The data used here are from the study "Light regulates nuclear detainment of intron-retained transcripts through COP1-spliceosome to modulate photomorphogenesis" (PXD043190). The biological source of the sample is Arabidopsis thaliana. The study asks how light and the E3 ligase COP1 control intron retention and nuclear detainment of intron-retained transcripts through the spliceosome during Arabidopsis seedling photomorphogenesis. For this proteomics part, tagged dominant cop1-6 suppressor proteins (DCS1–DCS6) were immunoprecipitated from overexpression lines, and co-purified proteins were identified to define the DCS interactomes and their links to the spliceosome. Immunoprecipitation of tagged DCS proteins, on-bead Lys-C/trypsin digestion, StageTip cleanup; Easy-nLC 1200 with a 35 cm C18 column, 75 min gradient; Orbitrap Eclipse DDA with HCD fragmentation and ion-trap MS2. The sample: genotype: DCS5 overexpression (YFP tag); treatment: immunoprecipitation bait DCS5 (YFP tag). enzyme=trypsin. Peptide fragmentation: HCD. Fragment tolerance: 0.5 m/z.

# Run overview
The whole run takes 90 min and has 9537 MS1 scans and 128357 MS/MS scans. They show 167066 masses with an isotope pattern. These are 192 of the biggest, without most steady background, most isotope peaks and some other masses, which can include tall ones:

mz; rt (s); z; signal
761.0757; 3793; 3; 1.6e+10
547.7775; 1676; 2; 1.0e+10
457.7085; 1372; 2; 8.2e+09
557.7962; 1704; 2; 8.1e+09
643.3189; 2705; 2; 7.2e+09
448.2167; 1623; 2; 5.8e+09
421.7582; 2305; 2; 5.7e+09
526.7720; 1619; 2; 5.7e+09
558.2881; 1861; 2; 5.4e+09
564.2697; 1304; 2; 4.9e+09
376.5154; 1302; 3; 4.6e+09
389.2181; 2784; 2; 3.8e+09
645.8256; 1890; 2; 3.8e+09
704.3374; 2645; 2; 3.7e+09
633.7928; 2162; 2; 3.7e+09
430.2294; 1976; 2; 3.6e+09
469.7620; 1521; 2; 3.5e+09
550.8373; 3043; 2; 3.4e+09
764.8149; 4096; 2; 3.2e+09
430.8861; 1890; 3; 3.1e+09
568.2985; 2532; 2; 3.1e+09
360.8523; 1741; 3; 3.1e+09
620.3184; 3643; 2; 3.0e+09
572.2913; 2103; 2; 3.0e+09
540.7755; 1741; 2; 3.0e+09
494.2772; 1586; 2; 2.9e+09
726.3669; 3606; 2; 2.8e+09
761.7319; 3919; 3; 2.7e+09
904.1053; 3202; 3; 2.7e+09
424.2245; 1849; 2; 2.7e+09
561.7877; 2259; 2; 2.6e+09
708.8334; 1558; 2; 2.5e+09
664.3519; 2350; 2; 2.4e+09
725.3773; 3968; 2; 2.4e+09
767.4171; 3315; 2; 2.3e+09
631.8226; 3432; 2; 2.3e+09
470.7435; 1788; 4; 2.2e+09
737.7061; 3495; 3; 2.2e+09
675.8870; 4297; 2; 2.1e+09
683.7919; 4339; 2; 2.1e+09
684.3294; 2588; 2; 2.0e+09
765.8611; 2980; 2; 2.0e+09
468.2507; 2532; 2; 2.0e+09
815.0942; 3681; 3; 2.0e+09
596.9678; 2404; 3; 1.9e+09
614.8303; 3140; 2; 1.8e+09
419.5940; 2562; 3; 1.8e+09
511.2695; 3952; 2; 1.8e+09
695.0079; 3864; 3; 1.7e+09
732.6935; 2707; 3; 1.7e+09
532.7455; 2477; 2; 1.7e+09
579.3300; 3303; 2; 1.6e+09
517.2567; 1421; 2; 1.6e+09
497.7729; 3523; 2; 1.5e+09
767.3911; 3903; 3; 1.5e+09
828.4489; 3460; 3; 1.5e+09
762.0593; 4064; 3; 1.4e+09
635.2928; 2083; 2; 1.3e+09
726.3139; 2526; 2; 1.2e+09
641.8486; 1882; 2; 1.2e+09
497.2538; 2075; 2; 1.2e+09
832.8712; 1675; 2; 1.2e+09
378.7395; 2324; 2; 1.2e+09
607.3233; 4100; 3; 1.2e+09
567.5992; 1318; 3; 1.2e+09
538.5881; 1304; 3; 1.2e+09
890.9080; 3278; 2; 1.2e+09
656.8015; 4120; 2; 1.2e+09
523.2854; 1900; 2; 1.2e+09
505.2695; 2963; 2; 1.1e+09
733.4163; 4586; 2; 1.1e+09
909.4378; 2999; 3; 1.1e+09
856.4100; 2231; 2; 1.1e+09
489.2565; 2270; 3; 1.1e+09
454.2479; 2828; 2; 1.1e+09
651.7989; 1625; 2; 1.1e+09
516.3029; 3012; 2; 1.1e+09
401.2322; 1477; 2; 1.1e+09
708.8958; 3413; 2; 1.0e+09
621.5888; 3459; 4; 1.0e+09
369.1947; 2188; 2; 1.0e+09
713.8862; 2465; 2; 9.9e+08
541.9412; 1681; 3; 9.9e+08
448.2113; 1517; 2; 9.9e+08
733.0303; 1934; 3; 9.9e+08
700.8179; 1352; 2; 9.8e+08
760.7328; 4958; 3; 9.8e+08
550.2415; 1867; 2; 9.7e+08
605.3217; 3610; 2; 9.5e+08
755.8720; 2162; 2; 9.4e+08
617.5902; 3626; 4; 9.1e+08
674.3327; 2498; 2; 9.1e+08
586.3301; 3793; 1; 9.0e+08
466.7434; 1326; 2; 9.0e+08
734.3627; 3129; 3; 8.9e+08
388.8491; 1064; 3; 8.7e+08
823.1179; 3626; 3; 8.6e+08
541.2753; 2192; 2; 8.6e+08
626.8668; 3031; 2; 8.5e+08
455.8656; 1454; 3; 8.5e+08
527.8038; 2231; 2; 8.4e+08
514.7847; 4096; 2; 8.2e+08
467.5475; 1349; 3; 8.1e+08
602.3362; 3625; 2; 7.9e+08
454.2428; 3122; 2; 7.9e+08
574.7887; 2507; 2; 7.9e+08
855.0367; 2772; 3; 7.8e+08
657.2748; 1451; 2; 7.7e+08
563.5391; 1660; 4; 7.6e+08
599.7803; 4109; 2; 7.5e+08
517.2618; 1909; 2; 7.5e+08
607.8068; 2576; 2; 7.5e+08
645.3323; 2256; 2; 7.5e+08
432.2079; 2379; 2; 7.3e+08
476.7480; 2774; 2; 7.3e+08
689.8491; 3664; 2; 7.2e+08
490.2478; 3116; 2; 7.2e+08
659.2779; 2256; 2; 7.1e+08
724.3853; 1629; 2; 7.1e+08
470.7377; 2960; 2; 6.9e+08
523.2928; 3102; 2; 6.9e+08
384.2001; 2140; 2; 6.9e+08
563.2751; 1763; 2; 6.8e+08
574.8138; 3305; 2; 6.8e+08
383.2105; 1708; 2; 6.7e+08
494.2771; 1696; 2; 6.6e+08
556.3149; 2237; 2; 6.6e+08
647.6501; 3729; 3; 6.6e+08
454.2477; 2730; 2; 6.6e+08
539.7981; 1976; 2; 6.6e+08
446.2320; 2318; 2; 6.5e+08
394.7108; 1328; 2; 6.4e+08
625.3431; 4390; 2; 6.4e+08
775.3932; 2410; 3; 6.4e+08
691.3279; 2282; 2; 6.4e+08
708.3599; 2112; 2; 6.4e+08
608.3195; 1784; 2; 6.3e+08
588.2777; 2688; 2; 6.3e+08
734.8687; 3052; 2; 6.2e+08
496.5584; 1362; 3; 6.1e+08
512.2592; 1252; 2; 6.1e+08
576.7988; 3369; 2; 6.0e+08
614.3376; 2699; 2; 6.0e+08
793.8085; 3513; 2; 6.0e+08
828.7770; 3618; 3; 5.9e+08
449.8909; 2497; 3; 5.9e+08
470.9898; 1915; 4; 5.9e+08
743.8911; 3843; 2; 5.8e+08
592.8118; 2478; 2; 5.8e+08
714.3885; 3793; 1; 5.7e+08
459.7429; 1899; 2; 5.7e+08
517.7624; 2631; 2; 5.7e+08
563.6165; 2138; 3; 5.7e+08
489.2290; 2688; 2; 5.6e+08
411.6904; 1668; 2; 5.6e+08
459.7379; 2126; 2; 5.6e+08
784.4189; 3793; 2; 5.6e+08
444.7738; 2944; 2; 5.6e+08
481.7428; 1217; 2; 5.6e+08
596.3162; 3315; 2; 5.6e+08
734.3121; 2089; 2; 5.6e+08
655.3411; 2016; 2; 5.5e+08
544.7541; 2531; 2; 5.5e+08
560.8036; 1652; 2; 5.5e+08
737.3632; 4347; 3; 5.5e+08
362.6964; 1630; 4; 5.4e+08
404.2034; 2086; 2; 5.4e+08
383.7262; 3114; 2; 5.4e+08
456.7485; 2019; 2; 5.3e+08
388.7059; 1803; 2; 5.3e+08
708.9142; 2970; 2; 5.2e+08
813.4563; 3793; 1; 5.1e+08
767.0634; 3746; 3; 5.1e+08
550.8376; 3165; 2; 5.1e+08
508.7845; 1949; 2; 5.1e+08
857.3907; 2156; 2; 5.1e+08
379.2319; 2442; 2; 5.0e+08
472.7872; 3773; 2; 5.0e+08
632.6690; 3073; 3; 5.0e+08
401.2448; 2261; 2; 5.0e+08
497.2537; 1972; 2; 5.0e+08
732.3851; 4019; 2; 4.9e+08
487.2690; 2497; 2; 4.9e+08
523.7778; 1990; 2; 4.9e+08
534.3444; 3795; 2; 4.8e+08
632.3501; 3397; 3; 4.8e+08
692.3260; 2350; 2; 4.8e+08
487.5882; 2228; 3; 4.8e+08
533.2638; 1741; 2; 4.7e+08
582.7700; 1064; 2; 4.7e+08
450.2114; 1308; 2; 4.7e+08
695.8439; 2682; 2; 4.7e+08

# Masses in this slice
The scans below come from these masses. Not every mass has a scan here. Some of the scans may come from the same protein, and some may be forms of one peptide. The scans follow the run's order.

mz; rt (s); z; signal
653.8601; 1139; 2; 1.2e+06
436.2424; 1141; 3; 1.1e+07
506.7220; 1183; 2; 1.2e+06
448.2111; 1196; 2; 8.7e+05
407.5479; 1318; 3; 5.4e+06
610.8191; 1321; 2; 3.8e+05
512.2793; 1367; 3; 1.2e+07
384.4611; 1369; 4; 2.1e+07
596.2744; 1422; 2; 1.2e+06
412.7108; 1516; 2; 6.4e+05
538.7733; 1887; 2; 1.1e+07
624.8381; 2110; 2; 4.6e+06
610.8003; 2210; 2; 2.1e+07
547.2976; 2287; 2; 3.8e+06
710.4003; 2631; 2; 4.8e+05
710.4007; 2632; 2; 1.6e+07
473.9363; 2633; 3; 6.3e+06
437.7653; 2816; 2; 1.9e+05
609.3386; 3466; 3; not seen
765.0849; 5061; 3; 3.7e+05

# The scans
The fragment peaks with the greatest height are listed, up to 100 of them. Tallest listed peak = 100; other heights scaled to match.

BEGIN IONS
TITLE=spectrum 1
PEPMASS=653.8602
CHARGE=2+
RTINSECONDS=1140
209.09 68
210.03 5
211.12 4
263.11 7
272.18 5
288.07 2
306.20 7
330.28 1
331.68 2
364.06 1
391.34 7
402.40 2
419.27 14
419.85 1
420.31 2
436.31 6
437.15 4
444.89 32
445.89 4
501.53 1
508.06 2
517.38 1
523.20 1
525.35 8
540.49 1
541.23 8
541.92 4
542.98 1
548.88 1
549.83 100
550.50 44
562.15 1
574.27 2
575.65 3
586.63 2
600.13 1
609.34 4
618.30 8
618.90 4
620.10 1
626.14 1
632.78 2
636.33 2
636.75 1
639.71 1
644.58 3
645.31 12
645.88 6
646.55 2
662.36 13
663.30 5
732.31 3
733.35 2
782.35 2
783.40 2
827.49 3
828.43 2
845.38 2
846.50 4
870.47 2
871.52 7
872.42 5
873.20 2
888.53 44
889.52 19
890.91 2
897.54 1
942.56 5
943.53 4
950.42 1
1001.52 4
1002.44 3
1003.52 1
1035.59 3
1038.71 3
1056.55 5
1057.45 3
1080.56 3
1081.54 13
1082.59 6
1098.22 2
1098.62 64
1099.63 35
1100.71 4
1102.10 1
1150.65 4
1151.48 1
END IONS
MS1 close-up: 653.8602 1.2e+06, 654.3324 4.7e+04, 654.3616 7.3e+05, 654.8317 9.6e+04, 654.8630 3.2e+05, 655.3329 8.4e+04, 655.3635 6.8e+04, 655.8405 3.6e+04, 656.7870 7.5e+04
Peak annotations:
y2 +PR 272.18
y4 +PR 525.35
y5 +H 662.36
y7 +PE 888.53
y7++ 444.89
y8 +I 1001.52
y9 +P 1098.62
y9++ 549.83
y10++ +H 618.30
b2 +AH 209.09
b3 +P 306.20
b4 +I 419.27
b7 +PEH 782.35
b9 +PR 1035.59
y7-NH3 871.52
y9-H2O 1080.56
y9-NH3 1081.54
a4 391.34
y5 13C 663.30
y7-NH3 13C 872.42
y7 13C 889.52
y9-NH3 13C 1082.59
y9 13C 1099.63
Likeliest peptide: AHPIPEHPRPR (near certain, 99%)

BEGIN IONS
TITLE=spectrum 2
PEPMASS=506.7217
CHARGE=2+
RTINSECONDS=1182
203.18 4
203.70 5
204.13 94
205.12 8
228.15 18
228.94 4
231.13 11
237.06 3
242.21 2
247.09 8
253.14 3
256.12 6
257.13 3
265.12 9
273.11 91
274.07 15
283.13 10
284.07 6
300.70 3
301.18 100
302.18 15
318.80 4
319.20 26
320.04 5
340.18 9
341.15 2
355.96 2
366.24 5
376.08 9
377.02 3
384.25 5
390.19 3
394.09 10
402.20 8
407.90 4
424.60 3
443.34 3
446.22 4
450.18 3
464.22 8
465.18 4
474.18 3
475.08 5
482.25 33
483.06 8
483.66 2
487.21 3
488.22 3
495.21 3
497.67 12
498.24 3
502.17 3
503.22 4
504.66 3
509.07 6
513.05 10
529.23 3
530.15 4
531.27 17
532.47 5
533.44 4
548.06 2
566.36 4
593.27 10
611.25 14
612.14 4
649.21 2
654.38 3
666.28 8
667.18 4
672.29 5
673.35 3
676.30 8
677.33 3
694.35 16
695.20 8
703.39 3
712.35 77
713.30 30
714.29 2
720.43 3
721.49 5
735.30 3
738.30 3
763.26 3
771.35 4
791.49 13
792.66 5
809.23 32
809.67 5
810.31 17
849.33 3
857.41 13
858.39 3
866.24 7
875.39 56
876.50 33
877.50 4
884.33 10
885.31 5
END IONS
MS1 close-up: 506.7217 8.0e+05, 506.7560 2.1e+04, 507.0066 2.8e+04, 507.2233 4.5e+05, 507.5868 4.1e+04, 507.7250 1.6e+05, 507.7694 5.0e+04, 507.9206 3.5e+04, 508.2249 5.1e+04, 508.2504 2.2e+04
Peak annotations:
y2 +GK 204.13
y3 +D 319.20
y4 +Y 482.25
y5 +E 611.25
y6 +T 712.35
y7 +Y 875.39
b2 +HY 301.18
b3 +T 402.20
b4 +E 531.27
b5 +Y 694.35
b6 +D 809.23
y4-H2O 464.22
y5-H2O 593.27
y7-H2O 857.41
b2-H2O 283.13
b3-H2O 384.25
b5-H2O 676.30
a2 273.11
precursor-H2O++ 497.67
y4 13C 483.06
b4 13C 532.47
y5 13C 612.14
b5-H2O 13C 677.33
b5 13C 695.20
y6 13C 713.30
y7 13C 876.50
Likeliest peptide: HYTEYDGK (near certain, 99%)

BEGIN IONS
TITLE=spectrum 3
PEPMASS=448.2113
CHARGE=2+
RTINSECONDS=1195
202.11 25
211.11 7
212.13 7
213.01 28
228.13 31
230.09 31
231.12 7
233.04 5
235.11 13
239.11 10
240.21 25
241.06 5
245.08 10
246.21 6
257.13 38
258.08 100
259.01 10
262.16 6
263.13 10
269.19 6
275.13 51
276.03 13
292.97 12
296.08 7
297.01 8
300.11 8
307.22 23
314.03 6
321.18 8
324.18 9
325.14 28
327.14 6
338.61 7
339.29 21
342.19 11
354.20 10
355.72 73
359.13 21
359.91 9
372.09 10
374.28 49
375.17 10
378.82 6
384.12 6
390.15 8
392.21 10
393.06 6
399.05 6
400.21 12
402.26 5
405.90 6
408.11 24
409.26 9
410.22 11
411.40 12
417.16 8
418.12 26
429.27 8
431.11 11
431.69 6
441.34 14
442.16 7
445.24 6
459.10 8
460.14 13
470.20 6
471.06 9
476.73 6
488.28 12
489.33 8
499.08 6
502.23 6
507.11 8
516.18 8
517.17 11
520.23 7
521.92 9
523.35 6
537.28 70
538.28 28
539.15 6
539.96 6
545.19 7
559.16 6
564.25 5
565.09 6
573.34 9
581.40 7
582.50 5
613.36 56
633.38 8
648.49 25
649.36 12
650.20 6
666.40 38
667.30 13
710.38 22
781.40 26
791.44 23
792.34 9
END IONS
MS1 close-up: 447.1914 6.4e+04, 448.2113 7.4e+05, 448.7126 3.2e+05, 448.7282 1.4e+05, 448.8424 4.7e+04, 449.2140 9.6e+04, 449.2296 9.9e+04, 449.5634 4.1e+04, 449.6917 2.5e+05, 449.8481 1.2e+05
Peak annotations:
y2 +QK 275.13
y3 +V 374.28
y4 +Y 537.28
y5 +E 666.40
y6 +D 781.40
b2 +ND 230.09
b3 +E 359.13
y2-H2O 257.13
b2-H2O 212.13
b2-NH3 213.01
b3-NH3 342.19
a2 202.11
y3 13C 375.17
y4 13C 538.28
y5 13C 667.30
Likeliest peptide: NDEYVQK (near certain, 98%)

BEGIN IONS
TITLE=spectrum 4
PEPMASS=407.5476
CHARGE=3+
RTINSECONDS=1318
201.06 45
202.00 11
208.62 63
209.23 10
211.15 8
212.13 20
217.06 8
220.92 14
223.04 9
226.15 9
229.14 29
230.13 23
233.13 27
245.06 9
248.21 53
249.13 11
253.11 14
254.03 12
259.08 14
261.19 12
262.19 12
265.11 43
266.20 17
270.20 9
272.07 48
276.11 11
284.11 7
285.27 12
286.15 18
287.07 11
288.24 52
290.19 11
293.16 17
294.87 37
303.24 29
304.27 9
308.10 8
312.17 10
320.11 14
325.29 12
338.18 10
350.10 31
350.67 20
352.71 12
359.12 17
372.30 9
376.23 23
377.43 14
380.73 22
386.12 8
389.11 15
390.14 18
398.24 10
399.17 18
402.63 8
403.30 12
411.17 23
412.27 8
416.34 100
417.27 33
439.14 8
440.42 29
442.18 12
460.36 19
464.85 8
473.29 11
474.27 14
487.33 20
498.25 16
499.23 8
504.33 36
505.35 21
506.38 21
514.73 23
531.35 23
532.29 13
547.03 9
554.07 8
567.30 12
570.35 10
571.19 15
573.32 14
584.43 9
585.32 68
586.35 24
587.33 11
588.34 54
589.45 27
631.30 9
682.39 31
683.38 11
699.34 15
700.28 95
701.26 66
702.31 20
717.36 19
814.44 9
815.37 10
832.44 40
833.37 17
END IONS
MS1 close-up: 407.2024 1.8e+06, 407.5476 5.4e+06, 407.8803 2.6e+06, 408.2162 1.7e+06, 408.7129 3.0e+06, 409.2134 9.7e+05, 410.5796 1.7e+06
Peak annotations:
y2 +RK 303.24
y3 +L 416.34
y4 +D 531.35
y5 +G 588.34
y5++ 294.87
y6 +E 717.36
y7 +D 832.44
y8++ +I 473.29
y9++ +M(+15.99) 547.03
b2 +KM(+15.99) 276.11
b4 +ID 504.33
b7++ +EGD 403.30
y2-H2O 285.27
b5-H2O++ 308.10
a2 248.21
y3 13C 417.27
y5 13C 589.45
y7 13C 833.37
Likeliest peptide: KM(+15.99)IDEGDLRK (near certain, 99%)

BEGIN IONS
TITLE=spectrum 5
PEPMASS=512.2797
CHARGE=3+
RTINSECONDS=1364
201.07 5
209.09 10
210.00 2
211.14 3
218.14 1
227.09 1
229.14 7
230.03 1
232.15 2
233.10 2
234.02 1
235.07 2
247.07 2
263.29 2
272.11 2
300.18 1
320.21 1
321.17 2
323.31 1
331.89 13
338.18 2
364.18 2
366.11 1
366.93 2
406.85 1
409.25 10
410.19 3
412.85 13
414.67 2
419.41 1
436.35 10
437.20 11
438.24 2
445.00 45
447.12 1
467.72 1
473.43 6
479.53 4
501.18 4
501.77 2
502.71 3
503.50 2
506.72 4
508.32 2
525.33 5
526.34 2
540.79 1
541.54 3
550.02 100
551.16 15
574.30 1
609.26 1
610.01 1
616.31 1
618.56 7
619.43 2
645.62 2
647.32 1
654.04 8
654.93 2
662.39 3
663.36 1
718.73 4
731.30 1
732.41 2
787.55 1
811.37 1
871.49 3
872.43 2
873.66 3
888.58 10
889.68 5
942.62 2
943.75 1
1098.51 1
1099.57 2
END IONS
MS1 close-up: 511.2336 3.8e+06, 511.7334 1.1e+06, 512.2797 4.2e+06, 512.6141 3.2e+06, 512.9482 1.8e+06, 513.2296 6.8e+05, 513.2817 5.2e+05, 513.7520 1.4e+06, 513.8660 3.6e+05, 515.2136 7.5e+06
Compared with scan 1, this peptide measures about 228.11 Da heavier. Recurring here: that scan's y4, y5, y7, y7++, y9++ and y10++.
Peak annotations:
y4 525.33
y4++ 263.29
y5 +H 662.39
y5++ 331.89
y7 +PE 888.58
y7++ 445.00
y8++ +I 501.18
y9++ +P 550.02
y9+++ 366.93
y10++ +H 618.56
y10+++ 412.85
y11++ +A 654.04
b2 +VE 229.14
y7-NH3 871.49
b2-H2O 211.14
a2 201.07
a4 409.25
b4 or b8++ 437.20
y4 13C 526.34
y5 13C 663.36
y7-NH3 13C 872.43
y7 13C 889.68
Likeliest peptide: VEAHPIPEHPRPR (near certain, 99%)

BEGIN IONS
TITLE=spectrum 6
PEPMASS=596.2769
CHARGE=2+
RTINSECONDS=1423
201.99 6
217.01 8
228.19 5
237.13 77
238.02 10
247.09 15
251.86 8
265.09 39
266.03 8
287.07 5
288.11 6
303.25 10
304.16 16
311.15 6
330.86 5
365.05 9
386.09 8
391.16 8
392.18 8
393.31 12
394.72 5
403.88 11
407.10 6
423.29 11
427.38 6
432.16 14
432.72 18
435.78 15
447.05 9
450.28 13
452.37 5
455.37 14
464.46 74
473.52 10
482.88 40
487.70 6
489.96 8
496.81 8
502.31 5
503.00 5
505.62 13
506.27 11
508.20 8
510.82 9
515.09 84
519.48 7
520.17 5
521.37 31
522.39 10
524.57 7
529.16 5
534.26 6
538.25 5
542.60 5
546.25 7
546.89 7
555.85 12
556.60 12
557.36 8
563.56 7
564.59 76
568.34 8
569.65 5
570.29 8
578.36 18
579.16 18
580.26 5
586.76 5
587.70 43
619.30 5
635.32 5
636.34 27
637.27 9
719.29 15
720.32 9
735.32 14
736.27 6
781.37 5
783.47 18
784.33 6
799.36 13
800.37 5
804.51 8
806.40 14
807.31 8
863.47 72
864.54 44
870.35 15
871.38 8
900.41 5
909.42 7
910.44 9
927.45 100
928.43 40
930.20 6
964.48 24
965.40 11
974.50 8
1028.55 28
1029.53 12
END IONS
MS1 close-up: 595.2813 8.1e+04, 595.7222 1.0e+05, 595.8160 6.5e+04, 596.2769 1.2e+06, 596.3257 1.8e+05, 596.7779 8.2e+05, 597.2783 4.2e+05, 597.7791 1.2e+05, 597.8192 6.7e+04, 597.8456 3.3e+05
Peak annotations:
y2 +RK 303.25
y3 +F 450.28
y4 +A 521.37
y5 +D 636.34
y6 +M(+15.99) 783.47
y7 +S 870.35
y7++ 435.78
y8 +G 927.45
y8++ 464.46
y9 +T 1028.55
y9++ 515.09
b2 +YT 265.09
y5-NH3 619.30
y8-H2O 909.42
y8-NH3 910.44
b2-H2O 247.09
b3-H2O 304.16
b4-H2O 391.16
b5-H2O 538.25
a2 237.13
precursor-H2O++ 587.70
y4 13C 522.39
y5 13C 637.27
y6 13C 784.33
y8 13C 928.43
y9 13C 1029.53
Likeliest peptide: YTGSM(+15.99)DAFRK (near certain, 99%)

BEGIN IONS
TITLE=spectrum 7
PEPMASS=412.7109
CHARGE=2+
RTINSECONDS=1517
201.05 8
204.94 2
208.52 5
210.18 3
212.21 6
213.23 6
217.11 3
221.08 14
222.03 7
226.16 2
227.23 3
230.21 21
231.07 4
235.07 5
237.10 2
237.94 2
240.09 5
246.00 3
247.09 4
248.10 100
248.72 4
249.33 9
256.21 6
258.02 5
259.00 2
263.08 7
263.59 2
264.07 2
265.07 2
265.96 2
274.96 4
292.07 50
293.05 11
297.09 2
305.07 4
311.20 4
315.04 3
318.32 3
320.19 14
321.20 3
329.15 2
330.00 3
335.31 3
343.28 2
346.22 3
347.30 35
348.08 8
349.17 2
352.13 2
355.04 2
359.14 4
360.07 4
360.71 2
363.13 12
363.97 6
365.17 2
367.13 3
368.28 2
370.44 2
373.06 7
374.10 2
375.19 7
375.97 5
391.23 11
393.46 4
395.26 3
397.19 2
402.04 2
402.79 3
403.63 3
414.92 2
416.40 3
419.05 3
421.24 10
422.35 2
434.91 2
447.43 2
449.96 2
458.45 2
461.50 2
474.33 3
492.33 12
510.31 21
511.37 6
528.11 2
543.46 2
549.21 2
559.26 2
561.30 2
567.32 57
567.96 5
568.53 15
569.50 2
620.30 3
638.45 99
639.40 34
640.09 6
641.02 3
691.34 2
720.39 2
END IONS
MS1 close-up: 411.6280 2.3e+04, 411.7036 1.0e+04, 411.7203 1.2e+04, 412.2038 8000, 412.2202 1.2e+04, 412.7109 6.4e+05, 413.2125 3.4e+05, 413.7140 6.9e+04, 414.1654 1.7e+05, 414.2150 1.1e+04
Peak annotations:
y2 +TK 248.10
y3 +V 347.30
y4 +Y 510.31
y5 +G 567.32
y6 +A 638.45
b4 315.04
y4-H2O 492.33
b3-H2O 240.09
a3 or y2-H2O 230.21
y4 13C 511.37
y6 13C 639.40
Likeliest peptide: DAAGYVTK (near certain, 99%)

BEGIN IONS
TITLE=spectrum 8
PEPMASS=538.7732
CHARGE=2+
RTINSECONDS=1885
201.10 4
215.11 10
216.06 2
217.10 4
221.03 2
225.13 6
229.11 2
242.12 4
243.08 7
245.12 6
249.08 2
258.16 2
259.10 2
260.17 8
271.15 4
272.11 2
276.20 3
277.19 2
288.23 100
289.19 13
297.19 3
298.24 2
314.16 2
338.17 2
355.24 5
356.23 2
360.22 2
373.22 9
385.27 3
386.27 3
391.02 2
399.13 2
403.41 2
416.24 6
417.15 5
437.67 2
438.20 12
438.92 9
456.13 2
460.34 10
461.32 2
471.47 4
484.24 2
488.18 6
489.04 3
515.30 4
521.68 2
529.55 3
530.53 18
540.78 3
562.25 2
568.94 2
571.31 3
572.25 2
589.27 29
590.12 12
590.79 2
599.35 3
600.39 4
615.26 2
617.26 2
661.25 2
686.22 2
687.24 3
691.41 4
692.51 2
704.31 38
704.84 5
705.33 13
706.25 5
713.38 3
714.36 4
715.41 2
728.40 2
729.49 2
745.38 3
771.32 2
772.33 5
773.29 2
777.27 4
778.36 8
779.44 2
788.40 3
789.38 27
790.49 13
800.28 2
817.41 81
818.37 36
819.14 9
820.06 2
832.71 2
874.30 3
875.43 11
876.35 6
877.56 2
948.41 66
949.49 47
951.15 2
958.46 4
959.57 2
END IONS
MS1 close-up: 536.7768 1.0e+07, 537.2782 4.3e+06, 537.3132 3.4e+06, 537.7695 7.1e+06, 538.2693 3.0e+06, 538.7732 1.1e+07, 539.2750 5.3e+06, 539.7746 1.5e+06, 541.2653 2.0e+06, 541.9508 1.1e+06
Peak annotations:
y2 +LR 288.23
y4 +GD 460.34
y5 +E 589.27
y6 +D 704.31
y7 +I 817.41
y8 +M 948.41
b2 +KM 260.17
b3 +I 373.22
b4 +D 488.18
b5 +E 617.26
b7 +GD 789.38
y2-NH3 271.15
y3-H2O 385.27
y5-H2O 571.31
b2-H2O 242.12
b2-NH3 243.08
b3-H2O 355.24
b5-H2O 599.35
b7-H2O 771.32
b7-NH3 772.33
precursor-NH3++ 530.53
y4 13C 461.32
y5 13C 590.12
b7-NH3 13C 773.29
b7 13C 790.49
y7 13C 818.37
y8 13C 949.49
Likeliest peptide: KMIDEGDLR (near certain, 99%)

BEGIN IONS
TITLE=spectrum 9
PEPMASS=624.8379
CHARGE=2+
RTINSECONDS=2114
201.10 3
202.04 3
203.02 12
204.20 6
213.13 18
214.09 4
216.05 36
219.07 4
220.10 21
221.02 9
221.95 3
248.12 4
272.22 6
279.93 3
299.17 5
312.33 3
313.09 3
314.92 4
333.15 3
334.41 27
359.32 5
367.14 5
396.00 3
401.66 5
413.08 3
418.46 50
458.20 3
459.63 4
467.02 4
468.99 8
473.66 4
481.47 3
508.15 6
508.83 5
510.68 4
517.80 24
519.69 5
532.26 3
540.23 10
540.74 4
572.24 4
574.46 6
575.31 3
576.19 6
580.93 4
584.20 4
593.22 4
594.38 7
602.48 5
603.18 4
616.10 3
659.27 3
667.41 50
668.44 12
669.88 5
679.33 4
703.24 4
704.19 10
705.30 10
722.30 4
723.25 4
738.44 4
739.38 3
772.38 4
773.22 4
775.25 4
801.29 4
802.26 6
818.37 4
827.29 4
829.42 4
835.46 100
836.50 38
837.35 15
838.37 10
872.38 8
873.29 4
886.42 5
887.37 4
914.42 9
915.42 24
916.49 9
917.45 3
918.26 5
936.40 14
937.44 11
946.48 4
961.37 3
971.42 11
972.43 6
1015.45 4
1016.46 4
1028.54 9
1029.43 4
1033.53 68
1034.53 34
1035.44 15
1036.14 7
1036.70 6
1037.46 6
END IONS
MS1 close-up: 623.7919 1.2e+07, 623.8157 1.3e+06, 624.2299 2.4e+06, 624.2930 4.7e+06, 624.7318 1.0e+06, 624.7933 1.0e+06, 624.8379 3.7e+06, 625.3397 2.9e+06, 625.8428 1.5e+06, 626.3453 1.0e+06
Peak annotations:
y2 +PR 272.22
y6 667.41
y6++ 334.41
y7 +A 738.44
y8 +P 835.46
y8++ 418.46
y9 +T 936.40
y10 +P 1033.53
b2 +SQ 216.05
b3 +P 313.09
b7 679.33
y8-NH3 818.37
y6 13C 668.44
y8 13C 836.50
y10 13C 1034.53
Likeliest peptide: SQPTPAPGQLPR (near certain, 99%)

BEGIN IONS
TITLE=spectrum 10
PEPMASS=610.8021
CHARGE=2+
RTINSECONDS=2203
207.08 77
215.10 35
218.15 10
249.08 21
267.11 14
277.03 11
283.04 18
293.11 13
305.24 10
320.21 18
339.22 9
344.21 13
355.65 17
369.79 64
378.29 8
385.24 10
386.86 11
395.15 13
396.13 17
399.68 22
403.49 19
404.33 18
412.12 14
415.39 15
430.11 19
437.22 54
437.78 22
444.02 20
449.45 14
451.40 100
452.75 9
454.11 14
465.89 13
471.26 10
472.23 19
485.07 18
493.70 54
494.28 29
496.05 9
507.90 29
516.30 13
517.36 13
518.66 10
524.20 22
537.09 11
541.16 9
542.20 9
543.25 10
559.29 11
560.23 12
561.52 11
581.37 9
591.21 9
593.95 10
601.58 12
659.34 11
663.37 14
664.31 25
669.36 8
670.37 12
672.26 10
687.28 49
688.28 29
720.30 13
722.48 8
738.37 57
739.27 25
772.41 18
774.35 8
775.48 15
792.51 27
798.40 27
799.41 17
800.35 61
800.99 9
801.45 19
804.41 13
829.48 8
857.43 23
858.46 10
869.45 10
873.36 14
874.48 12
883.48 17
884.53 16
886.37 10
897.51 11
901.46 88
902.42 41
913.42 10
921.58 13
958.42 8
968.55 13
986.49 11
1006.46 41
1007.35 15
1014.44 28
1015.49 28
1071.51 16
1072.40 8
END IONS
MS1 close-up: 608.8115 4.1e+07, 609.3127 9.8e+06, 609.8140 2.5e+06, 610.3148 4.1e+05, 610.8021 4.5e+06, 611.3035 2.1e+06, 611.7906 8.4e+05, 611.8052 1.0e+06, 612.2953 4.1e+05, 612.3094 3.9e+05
Peak annotations:
y2 +GM 207.08
y3 +I 320.21
y8 1006.46
b2 +TL 215.10
b4 +KE 472.23
b6 +HE 738.37
b6++ 369.79
b7 +Y 901.46
b7++ 451.40
b8 +I 1014.44
b9 +G 1071.51
b6 13C 739.27
b7 13C 902.42
y8 13C 1007.35
b9 13C 1072.40
Likeliest peptide: TLKEHEYIGM (near certain, 99%)

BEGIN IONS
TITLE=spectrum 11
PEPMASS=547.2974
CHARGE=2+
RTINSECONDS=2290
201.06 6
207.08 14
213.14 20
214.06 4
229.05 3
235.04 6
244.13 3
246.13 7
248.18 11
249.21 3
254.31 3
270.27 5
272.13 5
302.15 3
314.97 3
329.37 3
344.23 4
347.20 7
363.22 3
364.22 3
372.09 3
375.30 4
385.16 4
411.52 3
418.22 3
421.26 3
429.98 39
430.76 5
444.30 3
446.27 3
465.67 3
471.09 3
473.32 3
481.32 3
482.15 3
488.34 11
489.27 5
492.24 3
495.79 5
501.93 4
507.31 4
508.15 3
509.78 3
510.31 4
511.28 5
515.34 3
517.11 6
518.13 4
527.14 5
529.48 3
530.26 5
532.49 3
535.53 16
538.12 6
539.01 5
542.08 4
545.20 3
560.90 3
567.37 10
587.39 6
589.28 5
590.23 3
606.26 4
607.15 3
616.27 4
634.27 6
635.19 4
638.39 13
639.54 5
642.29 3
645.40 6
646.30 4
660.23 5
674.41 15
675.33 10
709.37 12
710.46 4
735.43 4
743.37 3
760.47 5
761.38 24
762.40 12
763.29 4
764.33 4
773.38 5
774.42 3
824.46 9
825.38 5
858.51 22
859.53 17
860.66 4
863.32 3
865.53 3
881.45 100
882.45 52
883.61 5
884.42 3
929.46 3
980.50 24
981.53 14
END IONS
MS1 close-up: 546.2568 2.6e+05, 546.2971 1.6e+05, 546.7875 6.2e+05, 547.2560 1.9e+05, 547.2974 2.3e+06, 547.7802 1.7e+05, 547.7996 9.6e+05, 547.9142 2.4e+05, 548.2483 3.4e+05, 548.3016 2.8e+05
Relative to scan 7, the neutral mass is about 269.17 Da heavier. The peaks in common include scan 7's y2, y3, y4, y5 and y6.
Peak annotations:
y2 +TK 248.18
y3 +V 347.20
y4 +Y 510.31
y5 +G 567.37
y6 +A 638.39
y7 +A 709.37
y8 +D 824.46
y9 +G 881.45
y10 +V 980.50
b2 +LV 213.14
b3 +G 270.27
b4 +D 385.16
b10-H2O 929.46
y6 13C 639.54
y7 13C 710.46
y8 13C 825.38
y9 13C 882.45
y10 13C 981.53
Likeliest peptide: LVGDAAGYVTK (near certain, 99%)

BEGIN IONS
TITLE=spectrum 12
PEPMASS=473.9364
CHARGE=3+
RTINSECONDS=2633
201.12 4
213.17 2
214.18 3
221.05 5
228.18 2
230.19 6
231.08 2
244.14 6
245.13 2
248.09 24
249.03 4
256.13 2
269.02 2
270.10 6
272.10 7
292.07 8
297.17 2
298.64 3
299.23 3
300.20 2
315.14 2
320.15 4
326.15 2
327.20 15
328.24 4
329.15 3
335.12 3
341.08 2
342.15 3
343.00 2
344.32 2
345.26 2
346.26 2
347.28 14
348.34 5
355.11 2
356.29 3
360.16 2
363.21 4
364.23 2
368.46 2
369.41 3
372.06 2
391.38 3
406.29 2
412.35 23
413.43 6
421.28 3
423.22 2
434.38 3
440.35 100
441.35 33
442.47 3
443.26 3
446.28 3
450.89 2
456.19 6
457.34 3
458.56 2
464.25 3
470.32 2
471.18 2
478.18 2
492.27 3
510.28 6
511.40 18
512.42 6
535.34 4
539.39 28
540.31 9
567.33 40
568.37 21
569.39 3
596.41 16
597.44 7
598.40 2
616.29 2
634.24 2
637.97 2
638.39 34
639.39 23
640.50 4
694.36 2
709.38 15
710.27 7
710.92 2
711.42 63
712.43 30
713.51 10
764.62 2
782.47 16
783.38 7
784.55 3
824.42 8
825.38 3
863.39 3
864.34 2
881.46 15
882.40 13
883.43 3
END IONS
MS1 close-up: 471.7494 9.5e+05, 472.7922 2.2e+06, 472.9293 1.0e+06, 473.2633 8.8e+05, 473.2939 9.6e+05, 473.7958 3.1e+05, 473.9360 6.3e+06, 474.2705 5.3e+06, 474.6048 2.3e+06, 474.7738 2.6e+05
Relative to scan 11, the neutral mass is about 326.21 Da heavier. Shared peaks include that scan's y2, y3, y4, y5, y6, y7, y8 and y9. Shifted by that mass: scan 11's b2 to 539.39 (b5 here), b3 to 596.41 (b6 here), b4 to 711.42 (b7 here).
Peak annotations:
y2 +TK 248.09
y3 +V 347.28
y4 +Y 510.28
y5 +G 567.33
y6 +A 638.39
y7 +A 709.38
y8 +D 824.42
y9 +G 881.46
b3 +RVA 327.20
b4 +L 440.35
b5 +V 539.39
b6 +G 596.41
b7 +D 711.42
b8 +A 782.47
y2-H2O 230.19
y4-H2O 492.27
a2 228.18
a4 412.35
a5 511.40
b5 13C 540.31
b6 13C 597.44
y7 13C 710.27
b7 13C 712.43
b8 13C 783.38
y8 13C 825.38
Likeliest peptide: RVALVGDAAGYVTK (near certain, 99%)

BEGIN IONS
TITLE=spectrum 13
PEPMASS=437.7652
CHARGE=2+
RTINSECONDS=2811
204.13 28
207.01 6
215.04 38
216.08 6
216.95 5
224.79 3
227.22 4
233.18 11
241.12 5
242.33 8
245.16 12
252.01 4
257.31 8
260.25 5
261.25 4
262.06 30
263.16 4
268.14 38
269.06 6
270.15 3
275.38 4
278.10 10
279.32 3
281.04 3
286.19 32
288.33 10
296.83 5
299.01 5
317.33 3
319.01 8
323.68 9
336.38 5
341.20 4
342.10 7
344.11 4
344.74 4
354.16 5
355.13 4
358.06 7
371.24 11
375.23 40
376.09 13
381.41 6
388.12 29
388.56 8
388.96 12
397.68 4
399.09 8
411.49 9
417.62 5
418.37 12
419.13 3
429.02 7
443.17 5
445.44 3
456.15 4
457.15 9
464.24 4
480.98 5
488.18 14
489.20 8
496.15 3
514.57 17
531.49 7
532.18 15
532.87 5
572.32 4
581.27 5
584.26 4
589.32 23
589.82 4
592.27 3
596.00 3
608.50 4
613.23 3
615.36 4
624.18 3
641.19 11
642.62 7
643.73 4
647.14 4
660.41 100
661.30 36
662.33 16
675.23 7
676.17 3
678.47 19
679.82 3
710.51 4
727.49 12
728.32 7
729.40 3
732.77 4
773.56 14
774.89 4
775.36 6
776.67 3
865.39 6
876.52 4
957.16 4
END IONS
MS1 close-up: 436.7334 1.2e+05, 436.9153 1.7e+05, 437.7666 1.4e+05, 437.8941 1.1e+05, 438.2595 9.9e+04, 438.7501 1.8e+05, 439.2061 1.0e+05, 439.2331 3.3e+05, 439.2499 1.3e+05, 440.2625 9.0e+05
Peak annotations:
y2 +DK 262.06
y3 +L 375.23
y4 +I 488.18
y5 +T 589.32
y6 +A 660.41
y7 +L 773.56
b2 +TL 215.04
b3 +A 286.19
y5-NH3 572.32
b3-H2O 268.14
y2-NH3 or y4++ 245.16
y3 13C 376.09
y6 13C 661.30
Likeliest peptide: TLATILDK (near certain, 99%)

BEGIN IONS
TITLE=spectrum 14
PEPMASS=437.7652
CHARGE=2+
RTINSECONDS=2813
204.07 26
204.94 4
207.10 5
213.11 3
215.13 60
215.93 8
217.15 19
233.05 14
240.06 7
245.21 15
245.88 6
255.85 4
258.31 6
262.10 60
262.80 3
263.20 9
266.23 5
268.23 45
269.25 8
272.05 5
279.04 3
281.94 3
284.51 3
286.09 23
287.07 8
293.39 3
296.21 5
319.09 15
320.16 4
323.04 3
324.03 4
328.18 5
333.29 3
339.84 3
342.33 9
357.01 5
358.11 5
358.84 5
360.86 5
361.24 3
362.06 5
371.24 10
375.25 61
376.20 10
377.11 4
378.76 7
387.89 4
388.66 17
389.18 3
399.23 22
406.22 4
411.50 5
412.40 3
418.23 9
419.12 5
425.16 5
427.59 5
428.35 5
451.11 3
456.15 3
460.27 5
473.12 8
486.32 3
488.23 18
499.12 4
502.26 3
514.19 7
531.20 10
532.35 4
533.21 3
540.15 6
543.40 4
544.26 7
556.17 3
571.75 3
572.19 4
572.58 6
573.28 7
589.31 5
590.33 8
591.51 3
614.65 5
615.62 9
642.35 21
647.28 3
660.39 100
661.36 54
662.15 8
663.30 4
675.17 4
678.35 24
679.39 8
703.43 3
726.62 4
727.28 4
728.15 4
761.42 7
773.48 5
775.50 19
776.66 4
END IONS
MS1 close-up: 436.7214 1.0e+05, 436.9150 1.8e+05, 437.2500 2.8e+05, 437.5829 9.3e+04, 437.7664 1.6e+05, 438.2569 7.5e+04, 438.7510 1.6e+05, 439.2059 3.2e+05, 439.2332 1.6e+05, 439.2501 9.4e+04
The same precursor as scan 13 and at about the same time. Shared peaks include that scan's b2, b3, y2, y3, y4, y5, y6 and y7.
Peak annotations:
y2 +DK 262.10
y3 +L 375.25
y4 +I 488.23
y5 +T 589.31
y6 +A 660.39
y7 +L 773.48
b2 +TL 215.13
b3 +A 286.09
y6-H2O 642.35
b3-H2O 268.23
y3 13C 376.20
y6 13C 661.36
Likeliest peptide: TLATILDK (near certain, 99%)

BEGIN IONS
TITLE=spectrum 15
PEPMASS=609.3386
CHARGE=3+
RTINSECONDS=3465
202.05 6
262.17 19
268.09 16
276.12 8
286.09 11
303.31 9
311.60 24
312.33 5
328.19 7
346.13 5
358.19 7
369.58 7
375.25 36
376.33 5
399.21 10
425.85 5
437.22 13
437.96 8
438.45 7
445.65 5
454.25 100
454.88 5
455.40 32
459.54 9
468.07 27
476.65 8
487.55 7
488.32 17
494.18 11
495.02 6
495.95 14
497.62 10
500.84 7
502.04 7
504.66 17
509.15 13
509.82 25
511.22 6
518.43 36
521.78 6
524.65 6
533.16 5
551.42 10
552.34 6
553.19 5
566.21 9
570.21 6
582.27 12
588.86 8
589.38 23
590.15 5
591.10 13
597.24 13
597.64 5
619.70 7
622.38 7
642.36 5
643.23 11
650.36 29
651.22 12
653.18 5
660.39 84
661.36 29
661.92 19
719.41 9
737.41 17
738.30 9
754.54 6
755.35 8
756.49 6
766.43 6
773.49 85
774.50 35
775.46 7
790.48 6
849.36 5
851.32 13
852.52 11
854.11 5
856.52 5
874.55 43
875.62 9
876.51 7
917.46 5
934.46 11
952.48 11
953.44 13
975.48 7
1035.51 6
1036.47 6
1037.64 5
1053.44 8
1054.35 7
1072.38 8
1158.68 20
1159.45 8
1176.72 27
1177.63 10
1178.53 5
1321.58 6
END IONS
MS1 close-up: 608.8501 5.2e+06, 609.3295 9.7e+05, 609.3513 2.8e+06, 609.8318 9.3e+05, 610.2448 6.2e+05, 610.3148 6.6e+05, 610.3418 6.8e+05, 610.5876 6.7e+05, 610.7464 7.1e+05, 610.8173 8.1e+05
Compared with scan 13, the neutral mass is about 951.48 Da heavier. The peaks in common include that scan's y2, y3, y4, y5, y6 and y7.
Peak annotations:
y2 +DK 262.17
y3 +L 375.25
y4 +I 488.32
y5 +T 589.38
y6 +A 660.39
y7 +L 773.49
y8 +T 874.55
y8++ 437.96
y11 +SNT 1176.72
y11++ 588.86
b5 454.25
b6 +P 551.42
b6++ 276.12
b7 +V 650.36
b8 +S 737.41
b9 +N 851.32
b10 +T 952.48
b10++ 476.65
b11 +T 1053.44
y3-NH3 358.19
y6-H2O 642.36
y8-H2O 856.52
y11-H2O 1158.68
b5-NH3 437.22
b8-H2O 719.41
b10-H2O 934.46
b11-H2O 1035.51
b11-H2O++ 518.43
a7 622.38
y3 13C 376.33
b7 13C 651.22
y6 13C 661.36
b8 13C 738.30
y7 13C 774.50
y8 13C 875.62
b11 13C 1054.35
y11 13C 1177.63
Likeliest peptide: KGGPNPVSNTTLATILDK (near certain, 99%)

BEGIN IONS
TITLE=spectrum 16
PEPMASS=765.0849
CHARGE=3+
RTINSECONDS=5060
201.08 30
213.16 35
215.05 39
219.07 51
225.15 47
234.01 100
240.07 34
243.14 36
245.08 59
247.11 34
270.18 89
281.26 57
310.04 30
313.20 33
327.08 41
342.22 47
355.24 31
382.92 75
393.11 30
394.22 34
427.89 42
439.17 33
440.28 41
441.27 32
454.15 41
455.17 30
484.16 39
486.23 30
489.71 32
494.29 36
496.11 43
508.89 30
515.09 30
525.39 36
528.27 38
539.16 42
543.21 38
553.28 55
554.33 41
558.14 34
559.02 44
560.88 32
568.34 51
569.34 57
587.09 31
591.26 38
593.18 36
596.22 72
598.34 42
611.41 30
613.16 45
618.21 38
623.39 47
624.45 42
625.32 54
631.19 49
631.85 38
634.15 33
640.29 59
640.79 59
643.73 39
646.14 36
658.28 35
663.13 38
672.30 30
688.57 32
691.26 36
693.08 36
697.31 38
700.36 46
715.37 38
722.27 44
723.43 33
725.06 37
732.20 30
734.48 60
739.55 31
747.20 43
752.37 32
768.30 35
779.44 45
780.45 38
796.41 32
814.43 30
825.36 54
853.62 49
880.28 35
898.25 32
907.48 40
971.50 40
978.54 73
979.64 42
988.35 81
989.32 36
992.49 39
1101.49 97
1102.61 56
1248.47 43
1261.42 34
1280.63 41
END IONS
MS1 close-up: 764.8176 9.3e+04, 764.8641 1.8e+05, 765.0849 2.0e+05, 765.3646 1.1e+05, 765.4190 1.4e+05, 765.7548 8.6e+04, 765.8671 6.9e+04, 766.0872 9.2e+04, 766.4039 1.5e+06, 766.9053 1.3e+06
Peak annotations:
y2 +IL 245.08
b3 +VAV 270.18
b5 +IG 440.28
b9 722.27
b10 +G 779.44
b12 +GA 907.48
b13 +A 978.54
b13++ 489.71
b14++ +A 525.39
b16++ +ET 640.29
b19++ +LAQ 796.41
b21++ +GG 853.62
b13 13C 979.64
Likeliest peptide: VAVIGGGPAGGAAAETLAQGGIETIL (very likely, 90%)

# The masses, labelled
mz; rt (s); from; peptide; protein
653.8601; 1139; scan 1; AHPIPEHPRPR; CHLP
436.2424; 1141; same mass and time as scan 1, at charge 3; AHPIPEHPRPR; CHLP
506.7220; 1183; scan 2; HYTEYDGK; CHLP
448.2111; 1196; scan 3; NDEYVQK; CHLP
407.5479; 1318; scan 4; KM(+15.99)IDEGDLRK; CHLP
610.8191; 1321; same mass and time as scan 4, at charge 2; KM(+15.99)IDEGDLRK; CHLP
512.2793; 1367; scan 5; VEAHPIPEHPRPR; CHLP
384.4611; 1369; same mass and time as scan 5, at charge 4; VEAHPIPEHPRPR; CHLP
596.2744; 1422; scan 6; YTGSM(+15.99)DAFRK; BOU
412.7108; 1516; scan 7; DAAGYVTK; CHLP
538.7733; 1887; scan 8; KMIDEGDLR; CHLP
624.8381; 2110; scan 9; SQPTPAPGQLPR; BOU
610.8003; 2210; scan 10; TLKEHEYIGM; CHLP
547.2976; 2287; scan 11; LVGDAAGYVTK; CHLP
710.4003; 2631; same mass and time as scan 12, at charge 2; RVALVGDAAGYVTK; CHLP
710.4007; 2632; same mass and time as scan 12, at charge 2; RVALVGDAAGYVTK; CHLP
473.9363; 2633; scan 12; RVALVGDAAGYVTK; CHLP
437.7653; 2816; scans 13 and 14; TLATILDK; At2g25830
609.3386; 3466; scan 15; KGGPNPVSNTTLATILDK; At2g25830
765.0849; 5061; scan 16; VAVIGGGPAGGAAAETLAQGGIETIL; CHLP

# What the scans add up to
- Scans 1, 2, 3, 4, 5, 7, 8, 10, 11, 12 and 16: 11 peptides of Geranylgeranyl diphosphate reductase, chloroplastic (CHLP, Q9CA67). These scans cover residues 58-83, 135-144, 186-193, 310-322, 327-340, 369-378 and 416-422 of its 467 residues.
- Scans 6 and 9: 2 peptides of Mitochondrial carnitine/acylcarnitine carrier-like protein (BOU, Q93XM7). These scans cover residues 34-45 and 251-260 of its 300 residues.
- Scans 13, 14 and 15: 2 peptides of Probable transcriptional regulatory protein At2g25830 (At2g25830, O82314). These scans cover residues 119-136 of its 331 residues.